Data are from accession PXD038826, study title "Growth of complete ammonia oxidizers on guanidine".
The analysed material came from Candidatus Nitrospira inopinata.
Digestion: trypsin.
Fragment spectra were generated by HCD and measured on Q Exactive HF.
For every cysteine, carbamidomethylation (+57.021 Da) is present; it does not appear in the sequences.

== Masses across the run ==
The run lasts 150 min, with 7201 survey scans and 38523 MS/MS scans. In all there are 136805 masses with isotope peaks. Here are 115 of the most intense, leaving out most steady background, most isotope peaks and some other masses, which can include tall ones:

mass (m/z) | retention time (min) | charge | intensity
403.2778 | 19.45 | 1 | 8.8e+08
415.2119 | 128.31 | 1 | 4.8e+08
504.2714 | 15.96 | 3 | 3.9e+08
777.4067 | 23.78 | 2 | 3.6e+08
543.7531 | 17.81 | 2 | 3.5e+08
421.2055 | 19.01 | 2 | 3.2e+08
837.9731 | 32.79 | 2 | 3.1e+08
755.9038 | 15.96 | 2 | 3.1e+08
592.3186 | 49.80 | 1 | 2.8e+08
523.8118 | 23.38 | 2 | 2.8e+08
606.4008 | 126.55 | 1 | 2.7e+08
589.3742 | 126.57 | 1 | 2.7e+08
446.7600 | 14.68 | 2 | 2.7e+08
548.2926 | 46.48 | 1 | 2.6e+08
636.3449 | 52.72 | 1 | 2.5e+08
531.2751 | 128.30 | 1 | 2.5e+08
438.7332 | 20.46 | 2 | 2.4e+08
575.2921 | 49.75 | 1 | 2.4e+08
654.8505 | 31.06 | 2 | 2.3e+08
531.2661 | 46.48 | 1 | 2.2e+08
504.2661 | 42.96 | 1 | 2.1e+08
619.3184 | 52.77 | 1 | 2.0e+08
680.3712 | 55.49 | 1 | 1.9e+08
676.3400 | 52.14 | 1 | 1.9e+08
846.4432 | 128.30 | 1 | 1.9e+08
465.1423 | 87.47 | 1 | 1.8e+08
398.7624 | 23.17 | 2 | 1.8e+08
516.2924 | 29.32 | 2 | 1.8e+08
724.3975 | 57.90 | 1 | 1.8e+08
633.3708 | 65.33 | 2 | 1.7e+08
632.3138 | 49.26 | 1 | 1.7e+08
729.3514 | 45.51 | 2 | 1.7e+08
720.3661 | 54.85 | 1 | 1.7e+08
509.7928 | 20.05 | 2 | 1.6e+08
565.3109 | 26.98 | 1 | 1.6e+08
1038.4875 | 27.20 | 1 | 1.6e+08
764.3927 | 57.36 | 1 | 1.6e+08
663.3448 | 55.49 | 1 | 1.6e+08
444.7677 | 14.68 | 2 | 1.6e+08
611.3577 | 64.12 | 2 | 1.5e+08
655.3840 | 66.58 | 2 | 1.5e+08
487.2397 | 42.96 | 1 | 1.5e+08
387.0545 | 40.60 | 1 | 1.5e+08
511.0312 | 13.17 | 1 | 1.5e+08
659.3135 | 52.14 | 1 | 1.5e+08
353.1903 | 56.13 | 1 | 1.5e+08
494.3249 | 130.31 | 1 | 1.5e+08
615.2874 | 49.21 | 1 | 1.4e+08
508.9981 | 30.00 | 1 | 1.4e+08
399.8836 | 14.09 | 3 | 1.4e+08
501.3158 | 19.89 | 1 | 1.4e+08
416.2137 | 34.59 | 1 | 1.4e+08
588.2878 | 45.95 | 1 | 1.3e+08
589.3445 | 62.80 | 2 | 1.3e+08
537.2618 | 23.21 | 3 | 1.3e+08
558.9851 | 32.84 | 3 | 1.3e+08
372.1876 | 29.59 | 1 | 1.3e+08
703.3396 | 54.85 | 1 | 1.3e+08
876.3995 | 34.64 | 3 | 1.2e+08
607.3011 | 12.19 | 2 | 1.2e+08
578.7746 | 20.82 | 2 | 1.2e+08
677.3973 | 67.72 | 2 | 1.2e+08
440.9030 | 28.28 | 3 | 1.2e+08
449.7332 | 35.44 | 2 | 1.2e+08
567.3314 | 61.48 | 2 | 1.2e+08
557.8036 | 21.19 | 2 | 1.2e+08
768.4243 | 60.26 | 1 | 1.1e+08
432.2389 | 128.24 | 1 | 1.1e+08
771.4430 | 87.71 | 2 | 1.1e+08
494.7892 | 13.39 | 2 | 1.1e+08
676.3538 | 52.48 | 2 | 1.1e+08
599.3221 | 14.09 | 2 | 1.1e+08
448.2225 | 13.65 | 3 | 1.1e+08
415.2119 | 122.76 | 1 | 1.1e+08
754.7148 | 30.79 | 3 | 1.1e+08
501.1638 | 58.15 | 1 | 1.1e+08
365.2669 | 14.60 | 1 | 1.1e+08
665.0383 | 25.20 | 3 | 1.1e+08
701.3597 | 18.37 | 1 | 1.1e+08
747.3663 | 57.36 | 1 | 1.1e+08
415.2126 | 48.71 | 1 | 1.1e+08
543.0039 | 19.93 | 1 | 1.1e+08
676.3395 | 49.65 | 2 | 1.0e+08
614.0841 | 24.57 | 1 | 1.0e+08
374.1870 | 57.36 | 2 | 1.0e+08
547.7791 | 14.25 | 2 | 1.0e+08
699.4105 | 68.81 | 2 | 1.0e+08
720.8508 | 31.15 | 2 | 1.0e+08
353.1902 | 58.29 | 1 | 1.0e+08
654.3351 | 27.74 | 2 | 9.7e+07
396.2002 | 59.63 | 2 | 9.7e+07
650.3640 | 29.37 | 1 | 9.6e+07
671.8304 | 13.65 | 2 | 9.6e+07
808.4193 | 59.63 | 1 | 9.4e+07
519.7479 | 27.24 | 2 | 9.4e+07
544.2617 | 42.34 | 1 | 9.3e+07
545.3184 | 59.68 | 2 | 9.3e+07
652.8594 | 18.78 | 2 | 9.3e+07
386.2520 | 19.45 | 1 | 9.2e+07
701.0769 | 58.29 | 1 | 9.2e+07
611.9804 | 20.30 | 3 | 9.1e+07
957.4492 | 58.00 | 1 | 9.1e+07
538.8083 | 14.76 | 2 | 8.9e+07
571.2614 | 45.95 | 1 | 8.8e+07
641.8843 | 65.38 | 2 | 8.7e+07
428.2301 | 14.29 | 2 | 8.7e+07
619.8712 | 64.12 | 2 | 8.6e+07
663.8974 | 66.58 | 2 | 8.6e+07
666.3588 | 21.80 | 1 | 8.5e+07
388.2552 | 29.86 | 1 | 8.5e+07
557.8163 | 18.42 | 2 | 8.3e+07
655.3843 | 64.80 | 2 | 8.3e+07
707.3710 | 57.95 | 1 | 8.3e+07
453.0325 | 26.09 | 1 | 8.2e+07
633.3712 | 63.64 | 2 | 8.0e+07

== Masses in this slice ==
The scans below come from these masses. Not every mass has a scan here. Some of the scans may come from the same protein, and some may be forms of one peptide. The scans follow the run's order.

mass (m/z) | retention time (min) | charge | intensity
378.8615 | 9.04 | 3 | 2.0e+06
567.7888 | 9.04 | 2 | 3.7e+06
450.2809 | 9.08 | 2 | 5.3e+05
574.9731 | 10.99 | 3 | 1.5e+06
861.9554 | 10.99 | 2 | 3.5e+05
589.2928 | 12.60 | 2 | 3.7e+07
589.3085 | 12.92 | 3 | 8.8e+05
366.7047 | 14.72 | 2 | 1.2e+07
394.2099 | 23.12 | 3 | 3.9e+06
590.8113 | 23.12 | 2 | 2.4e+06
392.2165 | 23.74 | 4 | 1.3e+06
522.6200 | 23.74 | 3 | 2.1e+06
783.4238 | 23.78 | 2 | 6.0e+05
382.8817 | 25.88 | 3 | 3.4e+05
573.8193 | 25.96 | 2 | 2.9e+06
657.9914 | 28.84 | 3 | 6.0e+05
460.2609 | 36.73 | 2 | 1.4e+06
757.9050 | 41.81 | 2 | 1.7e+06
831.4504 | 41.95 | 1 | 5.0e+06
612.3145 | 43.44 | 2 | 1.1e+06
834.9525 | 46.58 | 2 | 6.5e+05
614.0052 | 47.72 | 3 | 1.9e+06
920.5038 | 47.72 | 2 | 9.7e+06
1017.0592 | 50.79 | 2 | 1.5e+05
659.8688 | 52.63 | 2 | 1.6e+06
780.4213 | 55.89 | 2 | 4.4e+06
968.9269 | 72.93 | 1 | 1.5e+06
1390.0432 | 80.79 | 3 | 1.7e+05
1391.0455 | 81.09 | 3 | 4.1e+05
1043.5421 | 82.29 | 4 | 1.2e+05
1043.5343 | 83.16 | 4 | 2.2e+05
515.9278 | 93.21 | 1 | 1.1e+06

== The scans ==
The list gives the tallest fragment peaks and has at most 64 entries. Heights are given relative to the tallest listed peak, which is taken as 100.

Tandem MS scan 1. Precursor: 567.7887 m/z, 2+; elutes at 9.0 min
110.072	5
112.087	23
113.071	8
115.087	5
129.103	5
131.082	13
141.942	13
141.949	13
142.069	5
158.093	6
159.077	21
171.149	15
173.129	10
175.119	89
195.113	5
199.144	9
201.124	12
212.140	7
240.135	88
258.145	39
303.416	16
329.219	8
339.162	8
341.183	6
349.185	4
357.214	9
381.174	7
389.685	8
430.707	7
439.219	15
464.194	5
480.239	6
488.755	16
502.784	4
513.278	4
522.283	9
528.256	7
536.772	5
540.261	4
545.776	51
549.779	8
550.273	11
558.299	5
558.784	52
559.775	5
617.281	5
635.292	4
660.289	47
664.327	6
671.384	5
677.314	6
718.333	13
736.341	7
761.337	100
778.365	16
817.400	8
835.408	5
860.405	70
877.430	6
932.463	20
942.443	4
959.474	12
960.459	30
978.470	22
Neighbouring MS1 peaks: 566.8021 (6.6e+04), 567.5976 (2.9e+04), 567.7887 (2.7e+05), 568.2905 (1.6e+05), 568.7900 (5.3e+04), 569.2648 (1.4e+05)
Leading candidate: GTVVTGRCER (prob. 99%)
Protein: Elongation factor Tu (tufB, A0A0S4KU72, Candidatus Nitrospira)
Ions assigned: 112.087 [imm(R-17)], 131.082 [a2], 158.093 [y1-17], 159.077 [b2], 171.149 [VV-28 internal], 173.129 [TV-28 internal], 175.119 [y1], 199.144 [VV internal], 201.124 [TV internal], 240.135 [b3-18], 258.145 [b3], 329.219 [a4], 339.162 [y5^2], 357.214 [b4], 381.174 [y6-17^2], 389.685 [y6^2], 430.707 [y7-17^2], 439.219 [y7^2], 464.194 [y3], 480.239 [y8-17^2], 488.755 [y8^2], 558.784 [p-18^2], 660.289 [y5-17], 671.384 [b7], 677.314 [y5], 761.337 [y6-17], 778.365 [y6], 860.405 [y7-17], 877.430 [y7], 932.463 [a9], 942.443 [b9-18], 959.474 [y8-17], 960.459 [b9]

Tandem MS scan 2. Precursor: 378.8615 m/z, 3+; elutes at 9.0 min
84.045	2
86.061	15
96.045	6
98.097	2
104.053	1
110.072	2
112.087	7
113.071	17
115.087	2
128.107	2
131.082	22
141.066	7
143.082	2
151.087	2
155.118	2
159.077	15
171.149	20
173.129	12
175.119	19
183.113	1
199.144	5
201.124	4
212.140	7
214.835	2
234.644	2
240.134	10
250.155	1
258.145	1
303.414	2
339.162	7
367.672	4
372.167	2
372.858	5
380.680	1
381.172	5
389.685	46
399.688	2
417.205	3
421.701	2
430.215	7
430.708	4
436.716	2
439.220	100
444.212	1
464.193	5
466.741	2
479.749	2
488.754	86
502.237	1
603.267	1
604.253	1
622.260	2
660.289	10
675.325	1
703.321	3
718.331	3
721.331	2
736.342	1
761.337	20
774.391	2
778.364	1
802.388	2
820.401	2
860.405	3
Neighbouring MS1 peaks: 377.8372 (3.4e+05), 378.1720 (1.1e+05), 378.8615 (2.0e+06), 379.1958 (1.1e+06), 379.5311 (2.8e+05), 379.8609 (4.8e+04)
The same neutral mass as scan 1, at another charge and at about the same time. The peaks in common include scan 1's b3, y1, y3, y5^2, y6, y6^2, y7^2 and y8^2.
Leading candidate: GTVVTGRCER (prob. 99%)
Protein: Elongation factor Tu (tufB, A0A0S4KU72, Candidatus Nitrospira)
Ions assigned: 84.045 [imm(E-18)], 112.087 [imm(R-17)], 131.082 [a2], 141.066 [b2-18], 159.077 [b2], 171.149 [VV-28 internal], 173.129 [TV-28 internal], 175.119 [y1], 183.113 [TV-18 internal], 199.144 [VV internal], 201.124 [TV internal], 240.134 [b3-18], 258.145 [b3], 339.162 [y5^2], 372.858 [p-18^3], 380.680 [y6-18^2], 381.172 [y6-17^2], 389.685 [y6^2], 430.215 [y7-18^2], 430.708 [y7-17^2], 439.220 [y7^2], 464.193 [y3], 479.749 [y8-18^2], 488.754 [y8^2], 603.267 [y4-17], 660.289 [y5-17], 761.337 [y6-17], 778.364 [y6], 860.405 [y7-17]

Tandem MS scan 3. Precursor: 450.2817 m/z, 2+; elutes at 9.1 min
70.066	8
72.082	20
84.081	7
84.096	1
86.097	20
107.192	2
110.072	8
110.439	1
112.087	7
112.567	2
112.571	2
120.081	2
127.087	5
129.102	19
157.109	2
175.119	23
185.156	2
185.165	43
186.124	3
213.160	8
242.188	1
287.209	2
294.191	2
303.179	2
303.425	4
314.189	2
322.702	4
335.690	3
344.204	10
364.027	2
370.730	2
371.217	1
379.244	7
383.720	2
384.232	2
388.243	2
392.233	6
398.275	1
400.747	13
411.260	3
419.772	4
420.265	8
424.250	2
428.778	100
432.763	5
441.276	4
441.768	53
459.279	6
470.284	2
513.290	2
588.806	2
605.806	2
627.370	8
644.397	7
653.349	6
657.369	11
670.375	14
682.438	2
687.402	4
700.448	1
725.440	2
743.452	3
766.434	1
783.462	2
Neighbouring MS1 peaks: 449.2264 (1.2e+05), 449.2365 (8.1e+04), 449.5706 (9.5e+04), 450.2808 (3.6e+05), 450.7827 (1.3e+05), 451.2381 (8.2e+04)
Leading candidate: VIGK(carb)AGRR (prob. 45%); (carb)-VIGKAGRR (prob. 5%)
The site of the modification is ambiguous.
Protein: TNase-like domain-containing protein (NITINOP_0272, A0A0S4KPM7, Candidatus Nitrospira), if the peptide is right
Ions assigned under the best match: 72.082 [imm(V)], 86.097 [imm(L/I)], 112.087 [imm(R-17)], 157.109 [y1-18], 175.119 [y1], 185.165 [a2], 213.160 [b2], 242.188 [a3], 335.690 [y6-17^2], 344.204 [y6^2], 371.217 [y3-17], 388.243 [y3], 392.233 [y7-17^2], 400.747 [y7^2], 441.768 [p-17^2], 459.279 [y4], 670.375 [y6-17], 687.402 [y6], 725.440 [b7], 783.462 [y7-17]

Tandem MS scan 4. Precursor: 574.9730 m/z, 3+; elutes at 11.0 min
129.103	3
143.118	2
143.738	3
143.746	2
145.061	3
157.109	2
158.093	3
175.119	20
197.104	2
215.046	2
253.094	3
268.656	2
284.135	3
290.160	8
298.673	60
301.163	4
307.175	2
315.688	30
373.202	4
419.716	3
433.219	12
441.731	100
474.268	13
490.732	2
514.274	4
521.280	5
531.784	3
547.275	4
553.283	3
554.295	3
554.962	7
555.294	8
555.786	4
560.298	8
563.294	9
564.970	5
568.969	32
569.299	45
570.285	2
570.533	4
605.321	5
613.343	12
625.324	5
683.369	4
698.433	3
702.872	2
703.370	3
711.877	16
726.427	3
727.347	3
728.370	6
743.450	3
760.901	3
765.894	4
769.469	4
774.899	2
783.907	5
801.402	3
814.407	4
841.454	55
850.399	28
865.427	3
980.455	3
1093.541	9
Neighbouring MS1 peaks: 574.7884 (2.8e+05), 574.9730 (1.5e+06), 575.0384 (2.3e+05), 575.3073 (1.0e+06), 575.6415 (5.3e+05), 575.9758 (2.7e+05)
Leading candidate: SGRGGVVIDHDRPTTR (prob. 99%)
Protein: D-beta-D-heptose 7-phosphate kinase, domain I of bifunctional protein HldE (rfaEa, A0A0S4KTQ1, Candidatus Nitrospira)
Ions assigned: 145.061 [b2], 157.109 [y1-18], 158.093 [y1-17], 175.119 [y1], 253.094 [DH internal], 284.135 [b3-17], 301.163 [b3], 307.175 [b7^2], 315.688 [y5^2], 373.202 [y6^2], 433.219 [y7-17^2], 441.731 [y7^2], 474.268 [y4], 490.732 [y8-17^2], 514.274 [b6], 547.275 [b11^2], 555.786 [y9^2], 568.969 [p-18^3], 569.299 [p-17^3], 605.321 [y10^2], 613.343 [b7], 625.324 [b12^2], 683.369 [y12^2], 698.433 [a8], 702.872 [y13-18^2], 703.370 [y13-17^2], 711.877 [y13^2], 726.427 [b8], 728.370 [y6-17], 765.894 [b15-18^2], 774.899 [b15^2], 841.454 [b9], 865.427 [y7-17], 980.455 [y8-17], 1093.541 [b11]

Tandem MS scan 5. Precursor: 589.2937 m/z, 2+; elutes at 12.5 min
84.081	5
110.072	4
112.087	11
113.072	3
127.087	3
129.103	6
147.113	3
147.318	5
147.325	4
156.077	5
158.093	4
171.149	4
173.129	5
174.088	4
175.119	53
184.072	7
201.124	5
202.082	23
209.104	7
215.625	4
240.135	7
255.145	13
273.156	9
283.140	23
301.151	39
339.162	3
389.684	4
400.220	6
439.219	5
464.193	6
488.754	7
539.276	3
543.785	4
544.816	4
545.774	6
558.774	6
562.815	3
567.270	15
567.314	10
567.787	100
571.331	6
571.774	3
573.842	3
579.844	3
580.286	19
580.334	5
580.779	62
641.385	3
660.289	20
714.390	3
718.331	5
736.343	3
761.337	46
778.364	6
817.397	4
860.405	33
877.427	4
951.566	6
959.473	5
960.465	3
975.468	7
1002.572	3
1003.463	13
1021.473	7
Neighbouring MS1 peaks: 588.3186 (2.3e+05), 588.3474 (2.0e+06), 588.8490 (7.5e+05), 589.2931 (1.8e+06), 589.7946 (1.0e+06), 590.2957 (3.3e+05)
Against scan 1, this peptide measures about 43.01 Da heavier. The peaks in common include that scan's y1, y3, y5^2, y6, y6^2, y7, y7^2 and y8^2. Shifted by that mass: that scan's b2 to 202.082, b3 to 301.151, b4 to 400.220, b7 to 714.390, b9 to 1003.463.
Leading candidate: (carb)-GTVVTGRCER (prob. 90%)
Protein: Elongation factor Tu (tufB, A0A0S4KU72, Candidatus Nitrospira)
Ions assigned: 112.087 [imm(R-17)], 158.093 [y1-17], 173.129 [TV-28 internal], 174.088 [a2], 175.119 [y1], 184.072 [b2-18], 201.124 [TV internal], 202.082 [b2], 273.156 [a3], 283.140 [b3-18], 301.151 [b3], 339.162 [y5^2], 389.684 [y6^2], 400.220 [b4], 439.219 [y7^2], 464.193 [y3], 488.754 [y8^2], 539.276 [y9^2], 580.286 [p-18^2], 580.779 [p-17^2], 660.289 [y5-17], 714.390 [b7], 761.337 [y6-17], 778.364 [y6], 860.405 [y7-17], 877.427 [y7], 959.473 [y8-17], 975.468 [a9], 1003.463 [b9]

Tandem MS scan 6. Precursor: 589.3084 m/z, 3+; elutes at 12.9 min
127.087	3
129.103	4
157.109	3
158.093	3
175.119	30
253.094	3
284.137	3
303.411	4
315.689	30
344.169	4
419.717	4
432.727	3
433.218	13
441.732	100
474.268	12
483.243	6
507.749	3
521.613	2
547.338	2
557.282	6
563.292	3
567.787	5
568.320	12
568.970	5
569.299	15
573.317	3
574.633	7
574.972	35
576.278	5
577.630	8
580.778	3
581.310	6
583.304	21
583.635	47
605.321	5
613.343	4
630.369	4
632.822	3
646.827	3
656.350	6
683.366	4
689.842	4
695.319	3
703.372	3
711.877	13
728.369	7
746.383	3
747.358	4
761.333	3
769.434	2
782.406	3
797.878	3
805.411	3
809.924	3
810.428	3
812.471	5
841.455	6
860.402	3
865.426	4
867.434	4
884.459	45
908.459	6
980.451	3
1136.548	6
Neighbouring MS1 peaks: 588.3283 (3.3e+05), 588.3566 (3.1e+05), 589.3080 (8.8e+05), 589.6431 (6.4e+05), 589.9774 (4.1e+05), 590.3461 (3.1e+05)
Compared with scan 4, the neutral mass is about 43.01 Da heavier. Shared peaks include scan 4's y1, y4, y5^2, y7^2, y10^2, y12^2 and y13^2. Moved by the same mass: scan 4's b3 to 344.169, b6 to 557.282, b7 to 656.350, b8 to 769.434, b9 to 884.459.
Leading candidate: (carb)-SGRGGVVIDHDRPTTR (prob. 65%)
Protein: D-beta-D-heptose 7-phosphate kinase, domain I of bifunctional protein HldE (rfaEa, A0A0S4KTQ1, Candidatus Nitrospira), if the peptide is right
Ions assigned: 157.109 [y1-18], 158.093 [y1-17], 175.119 [y1], 253.094 [DH internal], 315.689 [y5^2], 344.169 [b3], 432.727 [y7-18^2], 433.218 [y7-17^2], 441.732 [y7^2], 474.268 [y4], 557.282 [b6], 583.304 [p-18^3], 583.635 [p-17^3], 605.321 [y10^2], 613.343 [y5-17], 630.369 [y5], 646.827 [b12^2], 656.350 [b7], 683.366 [y12^2], 711.877 [y13^2], 728.369 [y6-17], 769.434 [b8], 809.924 [y15-17^2], 810.428 [y15-17^2 M+1], 865.426 [y7-17], 867.434 [b9-17], 884.459 [b9], 980.451 [y8-17], 1136.548 [b11]

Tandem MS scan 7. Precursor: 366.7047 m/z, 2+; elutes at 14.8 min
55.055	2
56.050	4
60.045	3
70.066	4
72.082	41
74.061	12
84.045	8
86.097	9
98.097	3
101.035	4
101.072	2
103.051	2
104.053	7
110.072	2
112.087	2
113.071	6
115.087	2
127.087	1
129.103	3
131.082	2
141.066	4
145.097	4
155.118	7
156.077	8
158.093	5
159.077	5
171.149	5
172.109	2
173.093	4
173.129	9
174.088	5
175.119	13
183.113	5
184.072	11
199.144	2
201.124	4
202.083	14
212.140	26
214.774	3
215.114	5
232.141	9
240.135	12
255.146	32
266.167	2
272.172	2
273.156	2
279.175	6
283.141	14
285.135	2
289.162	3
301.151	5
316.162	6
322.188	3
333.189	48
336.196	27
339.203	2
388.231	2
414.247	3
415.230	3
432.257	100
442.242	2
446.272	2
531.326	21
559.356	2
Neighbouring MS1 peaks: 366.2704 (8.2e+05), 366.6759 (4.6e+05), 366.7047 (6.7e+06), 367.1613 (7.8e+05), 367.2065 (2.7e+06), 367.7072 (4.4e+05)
Compared with scan 5, the neutral mass is about 445.18 Da lighter. Shared peaks include that scan's b2, b3 and y1. Moved by the same mass, divided by the ion's charge: scan 5's y6 to 333.189 (y3 here), y7 to 432.257 (y4 here), y8^2 to 266.167 (y5^2 here).
Leading candidate: (carb)-GTVVTGR (prob. 85%)
Protein: Elongation factor Tu (tufB, A0A0S4KU72, Candidatus Nitrospira)
Ions assigned: 72.082 [imm(V)], 74.061 [imm(T)], 101.035 [b1], 112.087 [imm(R-17)], 131.082 [TG-28 internal], 141.066 [TG-18 internal], 158.093 [y1-17], 159.077 [TG internal], 171.149 [VV-28 internal], 173.129 [TV-28 internal], 174.088 [a2], 175.119 [y1], 183.113 [TV-18 internal], 184.072 [b2-18], 199.144 [VV internal], 201.124 [TV internal], 202.083 [b2], 215.114 [y2-17], 232.141 [y2], 266.167 [y5^2], 273.156 [a3], 283.141 [b3-18], 301.151 [b3], 316.162 [y3-17], 333.189 [y3], 414.247 [y4-18], 415.230 [y4-17], 432.257 [y4], 531.326 [y5]

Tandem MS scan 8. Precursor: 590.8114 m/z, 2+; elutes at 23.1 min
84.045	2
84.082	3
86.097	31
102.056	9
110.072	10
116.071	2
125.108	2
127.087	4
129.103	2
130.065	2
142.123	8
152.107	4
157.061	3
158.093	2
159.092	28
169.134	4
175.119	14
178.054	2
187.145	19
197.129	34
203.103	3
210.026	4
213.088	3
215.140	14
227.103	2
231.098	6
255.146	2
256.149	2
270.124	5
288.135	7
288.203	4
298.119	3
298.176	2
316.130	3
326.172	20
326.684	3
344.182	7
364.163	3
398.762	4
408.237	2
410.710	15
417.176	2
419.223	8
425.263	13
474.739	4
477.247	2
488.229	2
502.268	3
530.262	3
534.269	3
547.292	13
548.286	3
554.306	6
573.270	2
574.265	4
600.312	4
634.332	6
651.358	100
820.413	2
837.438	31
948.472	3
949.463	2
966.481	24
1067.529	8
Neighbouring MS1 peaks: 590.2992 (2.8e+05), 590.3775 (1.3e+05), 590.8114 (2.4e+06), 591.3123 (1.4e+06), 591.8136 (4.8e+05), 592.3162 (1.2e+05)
Leading candidate: LTEWPEHIR (prob. 99%)
Protein: TNase-like domain-containing protein (NITINOP_0272, A0A0S4KPM7, Candidatus Nitrospira)
Ions assigned: 84.045 [imm(E-18)], 86.097 [imm(L/I)], 102.056 [imm(E)], 110.072 [imm(H)], 158.093 [y1-17], 159.092 [imm(W)], 175.119 [y1], 187.145 [a2], 197.129 [b2-18], 203.103 [TE-28 internal], 213.088 [TE-18 internal], 215.140 [b2], 227.103 [PE internal], 231.098 [TE internal], 288.135 [EW-28 internal], 288.203 [y2], 298.119 [EW-18 internal], 316.130 [EW internal], 326.172 [b3-18], 344.182 [b3], 364.163 [PEH internal], 408.237 [y3-17], 410.710 [y6-17^2], 417.176 [TEW internal], 419.223 [y6^2], 425.263 [y3], 474.739 [y7-18^2], 477.247 [PEHI internal], 502.268 [a4], 530.262 [b4], 534.269 [y8^2], 554.306 [y4], 634.332 [y5-17], 651.358 [y5], 820.413 [y6-17], 837.438 [y6], 948.472 [y7-18], 949.463 [y7-17], 966.481 [y7], 1067.529 [y8]

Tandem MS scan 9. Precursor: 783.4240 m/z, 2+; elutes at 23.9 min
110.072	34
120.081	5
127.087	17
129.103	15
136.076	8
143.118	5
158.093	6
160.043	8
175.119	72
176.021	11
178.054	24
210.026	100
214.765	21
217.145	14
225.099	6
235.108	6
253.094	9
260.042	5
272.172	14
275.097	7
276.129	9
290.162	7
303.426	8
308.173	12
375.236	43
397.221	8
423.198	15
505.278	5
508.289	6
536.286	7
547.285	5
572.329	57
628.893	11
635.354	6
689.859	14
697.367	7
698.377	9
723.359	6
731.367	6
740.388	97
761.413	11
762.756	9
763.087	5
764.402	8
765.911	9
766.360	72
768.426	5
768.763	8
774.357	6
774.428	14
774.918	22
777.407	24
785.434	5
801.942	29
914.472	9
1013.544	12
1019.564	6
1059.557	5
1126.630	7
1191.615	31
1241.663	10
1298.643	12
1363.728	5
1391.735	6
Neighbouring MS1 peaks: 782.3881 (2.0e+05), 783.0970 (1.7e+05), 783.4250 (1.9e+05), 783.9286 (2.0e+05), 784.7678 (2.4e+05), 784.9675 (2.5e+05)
Leading candidate: GLHDLVEVRGDTVR (prob. 99%)
Protein: TNase-like domain-containing protein (NITINOP_0272, A0A0S4KPM7, Candidatus Nitrospira)
Ions assigned: 110.072 [imm(H)], 143.118 [a2], 158.093 [y1-17], 175.119 [y1], 225.099 [HD-28 internal], 253.094 [HD internal], 290.162 [b3-18], 308.173 [b3], 375.236 [y3], 423.198 [b4], 508.289 [a5], 536.286 [b5], 547.285 [y5], 572.329 [y10^2], 635.354 [b6], 689.859 [y12-17^2], 698.377 [y12^2], 764.402 [b7], 774.918 [p-17^2], 785.434 [y7-17], 914.472 [y8-17], 1013.544 [y9-17], 1019.564 [b9], 1059.557 [b10-17], 1126.630 [y10-17], 1191.615 [b11], 1241.663 [y11-17], 1363.728 [a13], 1391.735 [b13]

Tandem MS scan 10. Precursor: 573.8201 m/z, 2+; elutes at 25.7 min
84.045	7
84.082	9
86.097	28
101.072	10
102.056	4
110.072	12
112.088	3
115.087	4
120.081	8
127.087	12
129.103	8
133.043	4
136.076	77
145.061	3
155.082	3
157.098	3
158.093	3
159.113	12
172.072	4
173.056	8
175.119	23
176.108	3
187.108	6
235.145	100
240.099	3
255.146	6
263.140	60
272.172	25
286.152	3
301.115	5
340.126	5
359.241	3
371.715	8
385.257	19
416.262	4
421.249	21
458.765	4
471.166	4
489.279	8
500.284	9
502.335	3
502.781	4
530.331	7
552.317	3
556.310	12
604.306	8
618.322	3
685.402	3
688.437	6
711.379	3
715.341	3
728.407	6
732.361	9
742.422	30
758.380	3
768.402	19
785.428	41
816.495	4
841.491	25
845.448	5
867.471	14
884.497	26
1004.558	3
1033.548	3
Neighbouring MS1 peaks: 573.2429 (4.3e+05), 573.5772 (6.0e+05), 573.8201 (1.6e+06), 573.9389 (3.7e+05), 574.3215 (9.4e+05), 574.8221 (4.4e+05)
Leading candidate: LGCQSVLITR (prob. 90%)
Protein: D-beta-D-heptose 7-phosphate kinase, domain I of bifunctional protein HldE (rfaEa, A0A0S4KTQ1, Candidatus Nitrospira)
Ions assigned: 84.045 [imm(Q-17)], 86.097 [imm(L/I)], 101.072 [imm(Q)], 112.088 [imm(R-17)], 133.043 [imm(C(cam))], 158.093 [y1-17], 175.119 [y1], 502.335 [y4], 688.437 [y6], 816.495 [y7], 1033.548 [y9]

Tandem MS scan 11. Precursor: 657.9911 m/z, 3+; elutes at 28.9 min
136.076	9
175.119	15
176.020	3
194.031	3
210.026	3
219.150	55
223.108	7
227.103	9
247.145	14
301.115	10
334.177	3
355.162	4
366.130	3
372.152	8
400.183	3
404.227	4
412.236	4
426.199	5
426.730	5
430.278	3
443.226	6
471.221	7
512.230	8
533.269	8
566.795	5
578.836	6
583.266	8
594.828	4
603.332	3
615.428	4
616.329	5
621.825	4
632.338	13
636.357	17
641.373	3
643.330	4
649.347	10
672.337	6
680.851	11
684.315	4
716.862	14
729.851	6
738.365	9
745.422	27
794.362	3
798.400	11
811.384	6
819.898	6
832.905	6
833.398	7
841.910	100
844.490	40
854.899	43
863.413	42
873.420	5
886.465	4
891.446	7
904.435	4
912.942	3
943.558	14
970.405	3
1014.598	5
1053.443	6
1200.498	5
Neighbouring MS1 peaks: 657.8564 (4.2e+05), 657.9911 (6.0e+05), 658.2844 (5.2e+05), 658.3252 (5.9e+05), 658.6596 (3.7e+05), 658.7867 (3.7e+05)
Leading candidate: FVSYDEVAK(carb)ASESQGRR (prob. 85%)
Protein: Elongation factor Tu (tufB, A0A0S4KU72, Candidatus Nitrospira)
Ions assigned: 136.076 [imm(Y)], 175.119 [y1], 219.150 [a2], 247.145 [b2], 334.177 [b3], 366.130 [SYD internal], 566.795 [y10^2], 603.332 [y5], 616.329 [y11^2], 672.337 [y12-17^2], 680.851 [y12^2], 729.851 [y13-17^2], 738.365 [y13^2], 811.384 [y14-17^2], 819.898 [y14^2], 854.899 [y15-17^2], 863.413 [y15^2], 873.420 [y8-17], 904.435 [y16-17^2], 912.942 [y16^2]

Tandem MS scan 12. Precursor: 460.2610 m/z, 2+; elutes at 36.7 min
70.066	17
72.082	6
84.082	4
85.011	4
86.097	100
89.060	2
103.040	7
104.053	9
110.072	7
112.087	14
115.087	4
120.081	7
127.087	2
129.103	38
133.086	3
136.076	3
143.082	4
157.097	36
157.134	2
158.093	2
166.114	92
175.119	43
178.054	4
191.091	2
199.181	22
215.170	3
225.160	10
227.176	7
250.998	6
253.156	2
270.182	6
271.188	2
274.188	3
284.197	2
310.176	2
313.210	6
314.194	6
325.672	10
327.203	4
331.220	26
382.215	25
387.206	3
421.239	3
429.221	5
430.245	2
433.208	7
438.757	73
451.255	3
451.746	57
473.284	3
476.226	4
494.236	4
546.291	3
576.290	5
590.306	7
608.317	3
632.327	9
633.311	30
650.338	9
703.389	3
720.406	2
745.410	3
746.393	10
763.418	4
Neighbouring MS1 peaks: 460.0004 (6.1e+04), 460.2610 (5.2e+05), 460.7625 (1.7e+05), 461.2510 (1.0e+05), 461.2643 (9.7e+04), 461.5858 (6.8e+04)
Leading candidate: (carb)-LIGFDRR (prob. 90%)
Protein: TNase-like domain-containing protein (NITINOP_0272, A0A0S4KPM7, Candidatus Nitrospira)
Ions assigned: 86.097 [imm(L/I)], 112.087 [imm(R-17)], 120.081 [imm(F)], 129.103 [a1], 157.097 [b1], 158.093 [y1-17], 175.119 [y1], 270.182 [b2], 313.210 [y2-18], 314.194 [y2-17], 325.672 [y5^2], 327.203 [b3], 331.220 [y2], 382.215 [y6^2], 429.221 [y3-17], 433.208 [IGFD internal], 451.255 [p-18^2], 451.746 [p-17^2], 476.226 [GFDR internal], 576.290 [y4-17], 632.327 [y5-18], 633.311 [y5-17], 650.338 [y5], 746.393 [y6-17], 763.418 [y6]

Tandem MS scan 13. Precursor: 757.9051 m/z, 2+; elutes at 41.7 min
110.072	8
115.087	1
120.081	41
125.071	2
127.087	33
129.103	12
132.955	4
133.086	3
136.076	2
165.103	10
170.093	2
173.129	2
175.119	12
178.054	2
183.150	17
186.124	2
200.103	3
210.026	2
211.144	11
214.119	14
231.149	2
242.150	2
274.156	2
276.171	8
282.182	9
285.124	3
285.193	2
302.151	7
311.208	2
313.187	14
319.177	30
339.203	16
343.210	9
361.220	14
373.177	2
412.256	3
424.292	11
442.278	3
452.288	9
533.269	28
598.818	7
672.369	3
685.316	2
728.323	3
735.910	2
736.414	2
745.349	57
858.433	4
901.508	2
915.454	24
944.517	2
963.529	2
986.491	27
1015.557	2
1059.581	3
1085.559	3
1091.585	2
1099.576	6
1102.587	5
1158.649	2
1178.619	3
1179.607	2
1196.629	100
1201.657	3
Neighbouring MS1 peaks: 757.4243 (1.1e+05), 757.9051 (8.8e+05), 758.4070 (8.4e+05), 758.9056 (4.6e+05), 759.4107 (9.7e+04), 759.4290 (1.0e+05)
Leading candidate: FK(carb)PLAGIPDGDSVR (prob. 80%); (carb)-FKPLAGIPDGDSVR (prob. 10%)
The site of the modification is ambiguous.
Protein: TNase-like domain-containing protein (NITINOP_0272, A0A0S4KPM7, Candidatus Nitrospira)
Ions assigned under the best match: 120.081 [imm(F)], 175.119 [y1], 183.150 [PL-28 internal], 211.144 [PL internal], 242.150 [LAG internal], 282.182 [PLA internal], 302.151 [b2-17], 319.177 [b2], 339.203 [PLAG internal], 343.210 [y3-18], 361.220 [y3], 373.177 [y7^2], 452.288 [PLAGI internal], 533.269 [y5], 598.818 [y12^2], 728.323 [y7-17], 745.349 [y7], 858.433 [y8], 915.454 [y9], 986.491 [y10], 1099.576 [y11], 1178.619 [y12-18], 1179.607 [y12-17], 1196.629 [y12]

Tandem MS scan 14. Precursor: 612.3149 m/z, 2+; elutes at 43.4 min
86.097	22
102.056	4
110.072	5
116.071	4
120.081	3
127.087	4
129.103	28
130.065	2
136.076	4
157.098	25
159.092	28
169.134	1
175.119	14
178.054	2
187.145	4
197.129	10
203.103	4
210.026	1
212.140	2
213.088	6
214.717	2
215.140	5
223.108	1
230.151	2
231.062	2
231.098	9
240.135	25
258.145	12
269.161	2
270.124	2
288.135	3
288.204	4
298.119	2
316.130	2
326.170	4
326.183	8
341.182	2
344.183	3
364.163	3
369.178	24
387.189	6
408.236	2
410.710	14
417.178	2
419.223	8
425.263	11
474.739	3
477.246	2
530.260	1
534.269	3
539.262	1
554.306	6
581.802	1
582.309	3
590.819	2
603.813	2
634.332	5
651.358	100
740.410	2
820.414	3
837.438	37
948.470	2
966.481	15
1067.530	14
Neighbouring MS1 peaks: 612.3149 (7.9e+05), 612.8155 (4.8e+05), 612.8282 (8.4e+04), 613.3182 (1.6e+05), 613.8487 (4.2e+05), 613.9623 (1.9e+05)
Relative to scan 8, the neutral mass is about 43.01 Da heavier. Shared peaks include scan 8's y3, y4, y5, y6, y6^2, y7, y8 and y8^2. Shifted by that mass: that scan's b2 to 258.145, b3 to 387.189.
Leading candidate: (carb)-LTEWPEHIR (prob. 90%)
Protein: TNase-like domain-containing protein (NITINOP_0272, A0A0S4KPM7, Candidatus Nitrospira)
Ions assigned: 86.097 [imm(L/I)], 102.056 [imm(E)], 110.072 [imm(H)], 129.103 [a1], 157.098 [b1], 159.092 [imm(W)], 175.119 [y1], 203.103 [TE-28 internal], 213.088 [TE-18 internal], 230.151 [a2], 231.098 [TE internal], 240.135 [b2-18], 258.145 [b2], 288.135 [EW-28 internal], 288.204 [y2], 298.119 [EW-18 internal], 316.130 [EW internal], 326.183 [y5^2], 364.163 [PEH internal], 369.178 [b3-18], 387.189 [b3], 408.236 [y3-17], 410.710 [y6-17^2], 417.178 [TEW internal], 419.223 [y6^2], 425.263 [y3], 474.739 [y7-18^2], 477.246 [PEHI internal], 534.269 [y8^2], 554.306 [y4], 634.332 [y5-17], 651.358 [y5], 820.414 [y6-17], 837.438 [y6], 948.470 [y7-18], 966.481 [y7], 1067.530 [y8]

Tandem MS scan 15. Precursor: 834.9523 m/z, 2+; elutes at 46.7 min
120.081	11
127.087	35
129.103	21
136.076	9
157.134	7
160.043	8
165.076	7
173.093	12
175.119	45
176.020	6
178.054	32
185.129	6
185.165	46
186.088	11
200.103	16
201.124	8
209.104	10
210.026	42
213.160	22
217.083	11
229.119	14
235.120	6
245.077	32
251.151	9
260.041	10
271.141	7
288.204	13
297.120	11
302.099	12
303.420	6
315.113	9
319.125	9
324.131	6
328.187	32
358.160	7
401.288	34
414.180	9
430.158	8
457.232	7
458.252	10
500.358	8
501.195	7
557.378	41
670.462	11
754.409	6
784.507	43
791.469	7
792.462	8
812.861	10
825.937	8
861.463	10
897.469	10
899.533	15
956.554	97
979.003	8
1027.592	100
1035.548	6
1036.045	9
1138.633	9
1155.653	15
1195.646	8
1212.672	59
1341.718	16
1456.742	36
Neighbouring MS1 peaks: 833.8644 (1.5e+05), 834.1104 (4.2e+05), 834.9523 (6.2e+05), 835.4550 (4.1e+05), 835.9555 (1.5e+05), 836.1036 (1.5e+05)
Leading candidate: VLDEGQAGDNIGVLLR (prob. 99%)
Protein: Elongation factor Tu (tufB, A0A0S4KU72, Candidatus Nitrospira)
Ions assigned: 175.119 [y1], 185.165 [a2], 186.088 [GQ internal], 200.103 [QA internal], 201.124 [LD-28 internal], 213.160 [b2], 217.083 [DE-28 internal], 229.119 [LD internal], 245.077 [DE internal], 288.204 [y2], 302.099 [DEG internal], 328.187 [b3], 358.160 [LDE internal], 401.288 [y3], 430.158 [DEGQ internal], 457.232 [b4], 500.358 [y4], 557.378 [y5], 670.462 [y6], 784.507 [y7], 899.533 [y8], 956.554 [y9], 1027.592 [y10], 1138.633 [y11-17], 1155.653 [y11], 1195.646 [y12-17], 1212.672 [y12], 1341.718 [y13], 1456.742 [y14]

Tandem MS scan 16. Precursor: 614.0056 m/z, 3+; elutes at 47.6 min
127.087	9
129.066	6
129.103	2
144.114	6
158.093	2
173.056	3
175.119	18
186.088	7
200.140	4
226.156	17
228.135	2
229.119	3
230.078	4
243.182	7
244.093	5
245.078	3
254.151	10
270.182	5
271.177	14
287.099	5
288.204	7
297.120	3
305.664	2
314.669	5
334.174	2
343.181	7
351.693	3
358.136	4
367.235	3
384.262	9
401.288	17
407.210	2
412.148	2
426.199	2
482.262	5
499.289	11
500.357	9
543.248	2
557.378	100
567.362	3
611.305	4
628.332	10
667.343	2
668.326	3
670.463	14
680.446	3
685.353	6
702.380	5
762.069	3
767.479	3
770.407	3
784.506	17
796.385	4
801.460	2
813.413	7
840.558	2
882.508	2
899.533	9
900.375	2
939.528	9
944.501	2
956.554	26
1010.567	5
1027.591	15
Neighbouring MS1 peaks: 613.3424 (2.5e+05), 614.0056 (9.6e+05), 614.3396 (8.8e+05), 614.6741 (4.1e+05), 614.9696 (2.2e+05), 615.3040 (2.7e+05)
Against scan 15, the neutral mass is about 171.10 Da heavier. Shared peaks include that scan's y3, y4, y5, y6, y7, y8, y9 and y10. Shifted by that mass: scan 15's b2 to 384.262 (b3 here), b3 to 499.289 (b4 here), b4 to 628.332 (b5 here).
Leading candidate: (carb)-KVLDEGQAGDNIGVLLR (prob. 90%)
Protein: Elongation factor Tu (tufB, A0A0S4KU72, Candidatus Nitrospira)
Ions assigned: 127.087 [b2-18^2], 129.066 [AG internal], 144.114 [a1], 158.093 [y1-17], 173.056 [GD internal], 175.119 [y1], 186.088 [GQ internal], 200.140 [NI-28 internal], 228.135 [NI internal], 229.119 [LD internal], 230.078 [DN internal], 243.182 [a2], 244.093 [AGD internal], 245.078 [DE internal], 254.151 [b2-17], 270.182 [IGV internal], 271.177 [b2], 287.099 [GDN internal], 288.204 [y2], 305.664 [b5-18^2], 314.669 [b5^2], 334.174 [b6-18^2], 343.181 [b6^2], 358.136 [AGDN internal], 367.235 [b3-17], 384.262 [b3], 401.288 [y3], 407.210 [b7^2], 482.262 [b4-17], 499.289 [b4], 500.357 [y4], 557.378 [y5], 611.305 [b5-17], 628.332 [b5], 667.343 [b6-18], 668.326 [b6-17], 670.463 [y6], 685.353 [b6], 767.479 [y7-17], 784.506 [y7], 796.385 [b7-17], 813.413 [b7], 882.508 [y8-17], 899.533 [y8], 939.528 [y9-17], 956.554 [y9], 1010.567 [y10-17], 1027.591 [y10]

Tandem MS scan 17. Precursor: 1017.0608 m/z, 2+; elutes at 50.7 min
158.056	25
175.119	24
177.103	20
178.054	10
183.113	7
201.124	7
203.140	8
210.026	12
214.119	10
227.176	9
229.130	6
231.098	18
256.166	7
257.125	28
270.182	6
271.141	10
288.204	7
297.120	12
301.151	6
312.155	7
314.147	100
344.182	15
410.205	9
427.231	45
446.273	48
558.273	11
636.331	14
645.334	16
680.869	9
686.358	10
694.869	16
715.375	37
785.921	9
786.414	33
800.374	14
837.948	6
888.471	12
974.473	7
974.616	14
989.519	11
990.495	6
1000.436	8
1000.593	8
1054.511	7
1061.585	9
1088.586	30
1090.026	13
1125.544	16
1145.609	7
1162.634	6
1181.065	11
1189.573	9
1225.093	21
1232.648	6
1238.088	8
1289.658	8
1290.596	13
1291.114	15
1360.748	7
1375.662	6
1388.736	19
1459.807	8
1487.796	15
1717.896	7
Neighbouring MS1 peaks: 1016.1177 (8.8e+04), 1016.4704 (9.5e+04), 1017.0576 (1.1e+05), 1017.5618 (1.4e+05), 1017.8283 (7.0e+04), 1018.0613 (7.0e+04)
Leading candidate: FAVREGGK(carb)TVGSGVVTEILA (prob. 85%)
Protein: Elongation factor Tu (tufB, A0A0S4KU72, Candidatus Nitrospira)
Ions assigned: 203.140 [y2], 256.166 [GVV internal], 301.151 [VGSG internal], 344.182 [TEI internal], 636.331 [b13-18^2], 645.334 [b13^2], 686.358 [b14-17^2], 694.869 [b14^2], 785.921 [b16-18^2], 786.414 [b16-17^2], 888.471 [b8], 989.519 [b9], 1088.586 [b10], 1145.609 [b11], 1232.648 [b12], 1289.658 [b13], 1388.736 [b14], 1459.807 [a15], 1487.796 [b15], 1717.896 [b17]

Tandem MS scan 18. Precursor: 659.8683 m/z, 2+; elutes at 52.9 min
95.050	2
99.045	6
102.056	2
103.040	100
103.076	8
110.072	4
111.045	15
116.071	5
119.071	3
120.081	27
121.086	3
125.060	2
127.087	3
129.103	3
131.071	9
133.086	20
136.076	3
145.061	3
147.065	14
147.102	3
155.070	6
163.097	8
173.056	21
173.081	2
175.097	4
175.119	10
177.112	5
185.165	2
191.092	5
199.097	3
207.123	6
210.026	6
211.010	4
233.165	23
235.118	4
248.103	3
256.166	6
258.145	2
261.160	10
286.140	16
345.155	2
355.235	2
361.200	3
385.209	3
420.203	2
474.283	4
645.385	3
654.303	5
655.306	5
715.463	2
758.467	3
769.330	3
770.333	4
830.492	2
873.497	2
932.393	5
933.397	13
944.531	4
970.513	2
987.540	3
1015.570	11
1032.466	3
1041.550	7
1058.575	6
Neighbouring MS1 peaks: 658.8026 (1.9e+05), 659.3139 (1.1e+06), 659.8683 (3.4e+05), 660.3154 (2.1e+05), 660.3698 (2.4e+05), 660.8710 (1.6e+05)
Leading candidate: FLANDLK(carb)LWR (prob. 75%)
Protein: TNase-like domain-containing protein (NITINOP_0272, A0A0S4KPM7, Candidatus Nitrospira), if the peptide is right
Ions assigned: 120.081 [imm(F)], 121.086 [imm(F) M+1], 175.119 [y1], 233.165 [a2], 261.160 [b2], 361.200 [y2], 474.283 [y3], 645.385 [y4], 758.467 [y5], 873.497 [y6], 970.513 [y7-17], 987.540 [y7], 1041.550 [y8-17], 1058.575 [y8]

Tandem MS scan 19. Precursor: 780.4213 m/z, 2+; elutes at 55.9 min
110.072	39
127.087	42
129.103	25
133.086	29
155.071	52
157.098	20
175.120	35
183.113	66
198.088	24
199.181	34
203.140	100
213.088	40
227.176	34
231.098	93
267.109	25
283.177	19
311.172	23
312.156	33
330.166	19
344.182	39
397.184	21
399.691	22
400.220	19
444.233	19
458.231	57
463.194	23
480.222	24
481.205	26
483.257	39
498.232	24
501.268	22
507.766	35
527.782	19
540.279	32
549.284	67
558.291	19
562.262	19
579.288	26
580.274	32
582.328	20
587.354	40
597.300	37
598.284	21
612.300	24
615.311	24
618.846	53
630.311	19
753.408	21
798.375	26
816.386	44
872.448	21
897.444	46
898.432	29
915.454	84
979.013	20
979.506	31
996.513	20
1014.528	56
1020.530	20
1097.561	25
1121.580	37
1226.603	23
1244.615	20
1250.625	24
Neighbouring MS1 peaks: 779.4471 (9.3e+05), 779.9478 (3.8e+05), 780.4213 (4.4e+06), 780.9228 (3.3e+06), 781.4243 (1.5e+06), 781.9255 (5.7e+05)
Leading candidate: EGGK(carb)TVGSGVVTEILA (prob. 30%)
Protein: Elongation factor Tu (tufB, A0A0S4KU72, Candidatus Nitrospira), if the peptide is right
Ions assigned: 203.140 [y2], 312.156 [VTE-18 internal], 330.166 [VTE internal], 344.182 [TEI internal], 397.184 [b4-18], 399.691 [b9-18^2], 458.231 [b10^2], 498.232 [b5-18], 507.766 [b11^2], 549.284 [b12-18^2], 558.291 [b12^2], 597.300 [b6-18], 598.284 [b6-17], 615.311 [b6], 798.375 [b9-18], 816.386 [b9], 897.444 [b10-18], 898.432 [b10-17], 915.454 [b10], 996.513 [b11-18], 1014.528 [b11], 1097.561 [b12-18], 1226.603 [b13-18], 1244.615 [b13]

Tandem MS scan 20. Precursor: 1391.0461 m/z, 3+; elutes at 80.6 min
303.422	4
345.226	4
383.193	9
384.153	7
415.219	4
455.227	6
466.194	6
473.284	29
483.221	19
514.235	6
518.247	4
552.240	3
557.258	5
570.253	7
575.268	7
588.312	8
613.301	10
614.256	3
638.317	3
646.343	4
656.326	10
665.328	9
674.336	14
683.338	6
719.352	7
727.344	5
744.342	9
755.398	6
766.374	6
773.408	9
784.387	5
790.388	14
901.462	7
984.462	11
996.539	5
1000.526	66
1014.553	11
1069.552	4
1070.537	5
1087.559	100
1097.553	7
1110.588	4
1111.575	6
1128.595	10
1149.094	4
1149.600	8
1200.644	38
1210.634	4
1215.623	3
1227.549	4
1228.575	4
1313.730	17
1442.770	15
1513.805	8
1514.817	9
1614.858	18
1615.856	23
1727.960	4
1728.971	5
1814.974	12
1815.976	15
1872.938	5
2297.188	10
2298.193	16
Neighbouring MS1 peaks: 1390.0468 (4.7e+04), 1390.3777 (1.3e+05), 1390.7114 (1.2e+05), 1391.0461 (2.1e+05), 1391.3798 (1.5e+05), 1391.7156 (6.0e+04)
Leading candidate: TTDVTGVVQLNPGVEMVMPGDNVSITAELISPIAMDQGLR with an M+3 precursor (prob. 98%)
Protein: Elongation factor Tu (tufB, A0A0S4KU72, Candidatus Nitrospira)
Ions assigned: 345.226 [y3], 383.193 [PGVE internal], 384.153 [PGDN internal], 415.219 [ITAE internal], 473.284 [y4], 483.221 [PGDNV internal], 514.235 [PGVEM internal], 518.247 [b5], 557.258 [b6-18], 570.253 [PGDNVS internal], 575.268 [b6], 588.312 [y5], 613.301 [PGVEMV internal], 646.343 [a7], 656.326 [b7-18], 674.336 [b7], 719.352 [y6], 755.398 [b8-18], 773.408 [b8], 790.388 [y7], 901.462 [b9], 996.539 [b10-18], 1000.526 [y9], 1014.553 [b10], 1069.552 [y10-18], 1070.537 [y10-17], 1087.559 [y10], 1110.588 [b11-18], 1111.575 [b11-17], 1128.595 [b11], 1149.094 [y22^2], 1149.600 [y22^2 M+1], 1200.644 [y11], 1313.730 [y12], 1442.770 [y13], 1513.805 [y14], 1514.817 [y14 M+1], 1614.858 [y15], 1615.856 [y15 M+1], 1814.974 [y17], 1815.976 [y17 M+1], 2297.188 [y22], 2298.193 [y22 M+1]

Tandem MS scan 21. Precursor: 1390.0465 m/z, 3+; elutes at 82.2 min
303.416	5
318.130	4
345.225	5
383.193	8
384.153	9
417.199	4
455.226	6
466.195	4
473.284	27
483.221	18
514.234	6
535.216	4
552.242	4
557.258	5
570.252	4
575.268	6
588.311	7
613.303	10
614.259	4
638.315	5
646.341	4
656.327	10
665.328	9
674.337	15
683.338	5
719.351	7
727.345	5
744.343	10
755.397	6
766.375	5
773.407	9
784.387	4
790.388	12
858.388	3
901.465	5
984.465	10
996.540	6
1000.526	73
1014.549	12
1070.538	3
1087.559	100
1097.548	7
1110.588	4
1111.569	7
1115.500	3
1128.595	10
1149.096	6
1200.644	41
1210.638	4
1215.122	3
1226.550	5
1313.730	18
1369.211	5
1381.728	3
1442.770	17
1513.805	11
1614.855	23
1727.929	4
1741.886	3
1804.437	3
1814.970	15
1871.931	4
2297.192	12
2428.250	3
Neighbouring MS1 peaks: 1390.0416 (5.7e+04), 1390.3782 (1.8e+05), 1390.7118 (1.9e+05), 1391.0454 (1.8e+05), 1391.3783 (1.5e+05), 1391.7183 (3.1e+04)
Leading candidate: TTDVTGVVQLNPGVEMVMPGDNVSITAELISPIAMDQGLR (prob. 99%)
Protein: Elongation factor Tu (tufB, A0A0S4KU72, Candidatus Nitrospira)
Ions assigned: 318.130 [b3], 345.225 [y3], 383.193 [PGVE internal], 384.153 [PGDN internal], 417.199 [b4], 473.284 [y4], 483.221 [PGDNV internal], 514.234 [PGVEM internal], 557.258 [b6-18], 570.252 [PGDNVS internal], 575.268 [b6], 588.311 [y5], 613.303 [PGVEMV internal], 646.341 [a7], 656.327 [b7-18], 674.337 [b7], 719.351 [y6], 755.397 [b8-18], 773.407 [b8], 790.388 [y7], 901.465 [b9], 996.540 [b10-18], 1000.526 [y9], 1014.549 [b10], 1070.538 [y10-17], 1087.559 [y10], 1110.588 [b11-18], 1111.569 [b11-17], 1128.595 [b11], 1149.096 [y22^2], 1200.644 [y11], 1313.730 [y12], 1381.728 [b14], 1442.770 [y13], 1513.805 [y14], 1614.855 [y15], 1727.929 [y16], 1814.970 [y17], 1871.931 [b18], 2297.192 [y22]

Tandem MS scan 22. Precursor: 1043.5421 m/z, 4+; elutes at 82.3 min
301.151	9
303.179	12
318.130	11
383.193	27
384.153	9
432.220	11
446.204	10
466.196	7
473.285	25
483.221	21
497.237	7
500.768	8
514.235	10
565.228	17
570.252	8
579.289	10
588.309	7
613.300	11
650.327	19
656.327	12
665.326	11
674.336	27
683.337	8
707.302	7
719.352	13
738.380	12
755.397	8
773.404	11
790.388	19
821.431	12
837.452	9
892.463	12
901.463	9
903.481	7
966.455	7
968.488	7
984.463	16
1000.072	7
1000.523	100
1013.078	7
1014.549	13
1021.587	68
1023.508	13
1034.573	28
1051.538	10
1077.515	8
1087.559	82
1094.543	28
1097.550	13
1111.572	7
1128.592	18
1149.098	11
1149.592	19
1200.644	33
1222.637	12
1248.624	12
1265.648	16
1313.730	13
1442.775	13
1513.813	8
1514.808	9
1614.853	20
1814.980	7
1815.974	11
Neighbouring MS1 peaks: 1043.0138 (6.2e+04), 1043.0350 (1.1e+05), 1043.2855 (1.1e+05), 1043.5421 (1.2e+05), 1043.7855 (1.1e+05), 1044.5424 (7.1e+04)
Leading candidate: TTDVTGVVQLNPGVEMVMPGDNVSITAELISPIAMDQGLR with an M+3 precursor (prob. 85%)
Protein: Elongation factor Tu (tufB, A0A0S4KU72, Candidatus Nitrospira)
Ions assigned: 301.151 [NVS internal], 318.130 [b3], 383.193 [PGVE internal], 384.153 [PGDN internal], 473.285 [y4], 483.221 [PGDNV internal], 500.768 [y9^2], 514.235 [PGVEM internal], 570.252 [PGDNVS internal], 588.309 [y5], 613.300 [PGVEMV internal], 656.327 [b7-18], 674.336 [b7], 719.352 [y6], 755.397 [b8-18], 773.404 [b8], 790.388 [y7], 901.463 [b9], 903.481 [y8], 1000.523 [y9], 1014.549 [b10], 1087.559 [y10], 1111.572 [b11-17], 1128.592 [b11], 1149.098 [y22^2], 1149.592 [y22^2 M+1], 1200.644 [y11], 1265.648 [b13-17], 1313.730 [y12], 1442.775 [y13], 1513.813 [y14], 1514.808 [y14 M+1], 1614.853 [y15], 1814.980 [y17], 1815.974 [y17 M+1]

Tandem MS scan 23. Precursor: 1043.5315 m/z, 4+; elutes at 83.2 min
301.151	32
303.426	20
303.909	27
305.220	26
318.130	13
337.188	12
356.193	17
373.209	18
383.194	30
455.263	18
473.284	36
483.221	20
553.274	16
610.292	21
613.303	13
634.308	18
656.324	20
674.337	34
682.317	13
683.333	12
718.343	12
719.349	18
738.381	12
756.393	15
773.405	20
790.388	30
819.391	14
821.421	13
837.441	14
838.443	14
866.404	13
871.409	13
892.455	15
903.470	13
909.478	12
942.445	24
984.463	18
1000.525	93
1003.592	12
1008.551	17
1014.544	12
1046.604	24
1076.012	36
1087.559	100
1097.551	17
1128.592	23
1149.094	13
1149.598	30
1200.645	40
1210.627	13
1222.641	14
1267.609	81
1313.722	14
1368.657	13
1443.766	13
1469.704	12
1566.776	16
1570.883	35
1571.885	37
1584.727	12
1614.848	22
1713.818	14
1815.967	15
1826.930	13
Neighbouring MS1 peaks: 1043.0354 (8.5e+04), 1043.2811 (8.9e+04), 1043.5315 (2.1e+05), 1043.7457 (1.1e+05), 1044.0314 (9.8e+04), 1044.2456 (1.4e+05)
Leading candidate: TTDVTGVVQLNPGVEMVMPGDN(deam)VSITAELISPIAMDQGLR with an M+2 precursor (prob. 70%); TTDVTGVVQLN(deam)PGVEMVMPGDNVSITAELISPIAMDQGLR with an M+2 precursor (prob. 10%); TTDVTGVVQLNPGVEMVMPGDNVSITAELISPIAMDQGLR with an M+3 precursor (prob. 5%)
The extra dalton could be deamidation or an isotope peak.
Protein: Elongation factor Tu (tufB, A0A0S4KU72, Candidatus Nitrospira)
Ions assigned under the best match: 318.130 [b3], 356.193 [QLN internal], 373.209 [SITA internal], 383.194 [PGVE internal], 455.263 [VQLN internal], 473.284 [y4], 613.303 [PGVEMV internal], 656.324 [b7-18], 674.337 [b7], 719.349 [y6], 773.405 [b8], 790.388 [y7], 903.470 [y8], 1000.525 [y9], 1014.544 [b10], 1087.559 [y10], 1128.592 [b11], 1149.598 [y22^2], 1200.645 [y11], 1313.722 [y12], 1614.848 [y15]

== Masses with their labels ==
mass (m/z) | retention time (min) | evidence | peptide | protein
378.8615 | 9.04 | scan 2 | GTVVTGRCER | tufB
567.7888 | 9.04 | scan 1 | GTVVTGRCER | tufB
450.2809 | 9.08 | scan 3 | VIGK(carb)AGRR (only a guess) | TNase-like domain-containing protein (A0A0S4KPM7), if the peptide is right
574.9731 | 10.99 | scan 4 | SGRGGVVIDHDRPTTR | rfaEa
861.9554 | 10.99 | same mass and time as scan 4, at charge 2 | SGRGGVVIDHDRPTTR | rfaEa
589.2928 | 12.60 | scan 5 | (carb)-GTVVTGRCER | tufB
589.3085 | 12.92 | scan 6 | (carb)-SGRGGVVIDHDRPTTR (uncertain) | rfaEa, if the peptide is right
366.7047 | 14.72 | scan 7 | (carb)-GTVVTGR | tufB
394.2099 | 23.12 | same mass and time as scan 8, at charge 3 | LTEWPEHIR | TNase-like domain-containing protein (A0A0S4KPM7)
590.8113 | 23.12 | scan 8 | LTEWPEHIR | TNase-like domain-containing protein (A0A0S4KPM7)
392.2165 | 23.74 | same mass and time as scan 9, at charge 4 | GLHDLVEVRGDTVR | TNase-like domain-containing protein (A0A0S4KPM7)
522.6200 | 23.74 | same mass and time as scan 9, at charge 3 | GLHDLVEVRGDTVR | TNase-like domain-containing protein (A0A0S4KPM7)
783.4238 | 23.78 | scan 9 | GLHDLVEVRGDTVR | TNase-like domain-containing protein (A0A0S4KPM7)
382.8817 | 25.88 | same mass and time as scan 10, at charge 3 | LGCQSVLITR | rfaEa
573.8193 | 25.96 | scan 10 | LGCQSVLITR | rfaEa
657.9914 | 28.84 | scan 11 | FVSYDEVAK(carb)ASESQGRR | tufB
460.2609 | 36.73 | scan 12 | (carb)-LIGFDRR | TNase-like domain-containing protein (A0A0S4KPM7)
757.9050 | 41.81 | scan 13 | FK(carb)PLAGIPDGDSVR (site uncertain) | TNase-like domain-containing protein (A0A0S4KPM7)
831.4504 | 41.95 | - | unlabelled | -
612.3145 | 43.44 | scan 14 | (carb)-LTEWPEHIR | TNase-like domain-containing protein (A0A0S4KPM7)
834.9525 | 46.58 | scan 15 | VLDEGQAGDNIGVLLR | tufB
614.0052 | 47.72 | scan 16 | (carb)-KVLDEGQAGDNIGVLLR | tufB
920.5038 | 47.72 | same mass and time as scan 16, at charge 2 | (carb)-KVLDEGQAGDNIGVLLR | tufB
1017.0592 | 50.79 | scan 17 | FAVREGGK(carb)TVGSGVVTEILA | tufB
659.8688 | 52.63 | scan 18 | FLANDLK(carb)LWR (uncertain) | TNase-like domain-containing protein (A0A0S4KPM7), if the peptide is right
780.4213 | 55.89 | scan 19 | EGGK(carb)TVGSGVVTEILA (only a guess) | tufB, if the peptide is right
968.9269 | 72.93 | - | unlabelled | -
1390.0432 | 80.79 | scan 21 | TTDVTGVVQLNPGVEMVMPGDNVSITAELISPIAMDQGLR | tufB
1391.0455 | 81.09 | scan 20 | TTDVTGVVQLNPGVEMVMPGDNVSITAELISPIAMDQGLR with an M+3 precursor | tufB
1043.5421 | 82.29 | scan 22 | TTDVTGVVQLNPGVEMVMPGDNVSITAELISPIAMDQGLR with an M+3 precursor | tufB
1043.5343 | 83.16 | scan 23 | TTDVTGVVQLNPGVEMVMPGDN(deam)VSITAELISPIAMDQGLR with an M+2 precursor (uncertain) | tufB
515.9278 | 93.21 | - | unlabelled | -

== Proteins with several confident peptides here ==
- Scans 1, 2, 5, 7, 11, 15, 16, 17, 20, 21, 22 and 23: 7 peptides of Elongation factor Tu (tufB, A0A0S4KU72, Candidatus Nitrospira). These scans cover residues 44-60, 232-241, 271-287 and 342-401 of its 401 residues. Scan 19 may belong here too.
- Scans 4 and 10: 2 peptides of D-beta-D-heptose 7-phosphate kinase, domain I of bifunctional protein HldE (rfaEa, A0A0S4KTQ1, Candidatus Nitrospira). These scans cover residues 125-140 and 263-272 of its 355 residues. Scan 6 may belong here too.
- Scans 8, 9, 12, 13 and 14: 4 peptides of TNase-like domain-containing protein (NITINOP_0272, A0A0S4KPM7, Candidatus Nitrospira). These scans cover residues 10-23, 81-87 and 242-264 of its 285 residues. Scans 3 and 18 may belong here too.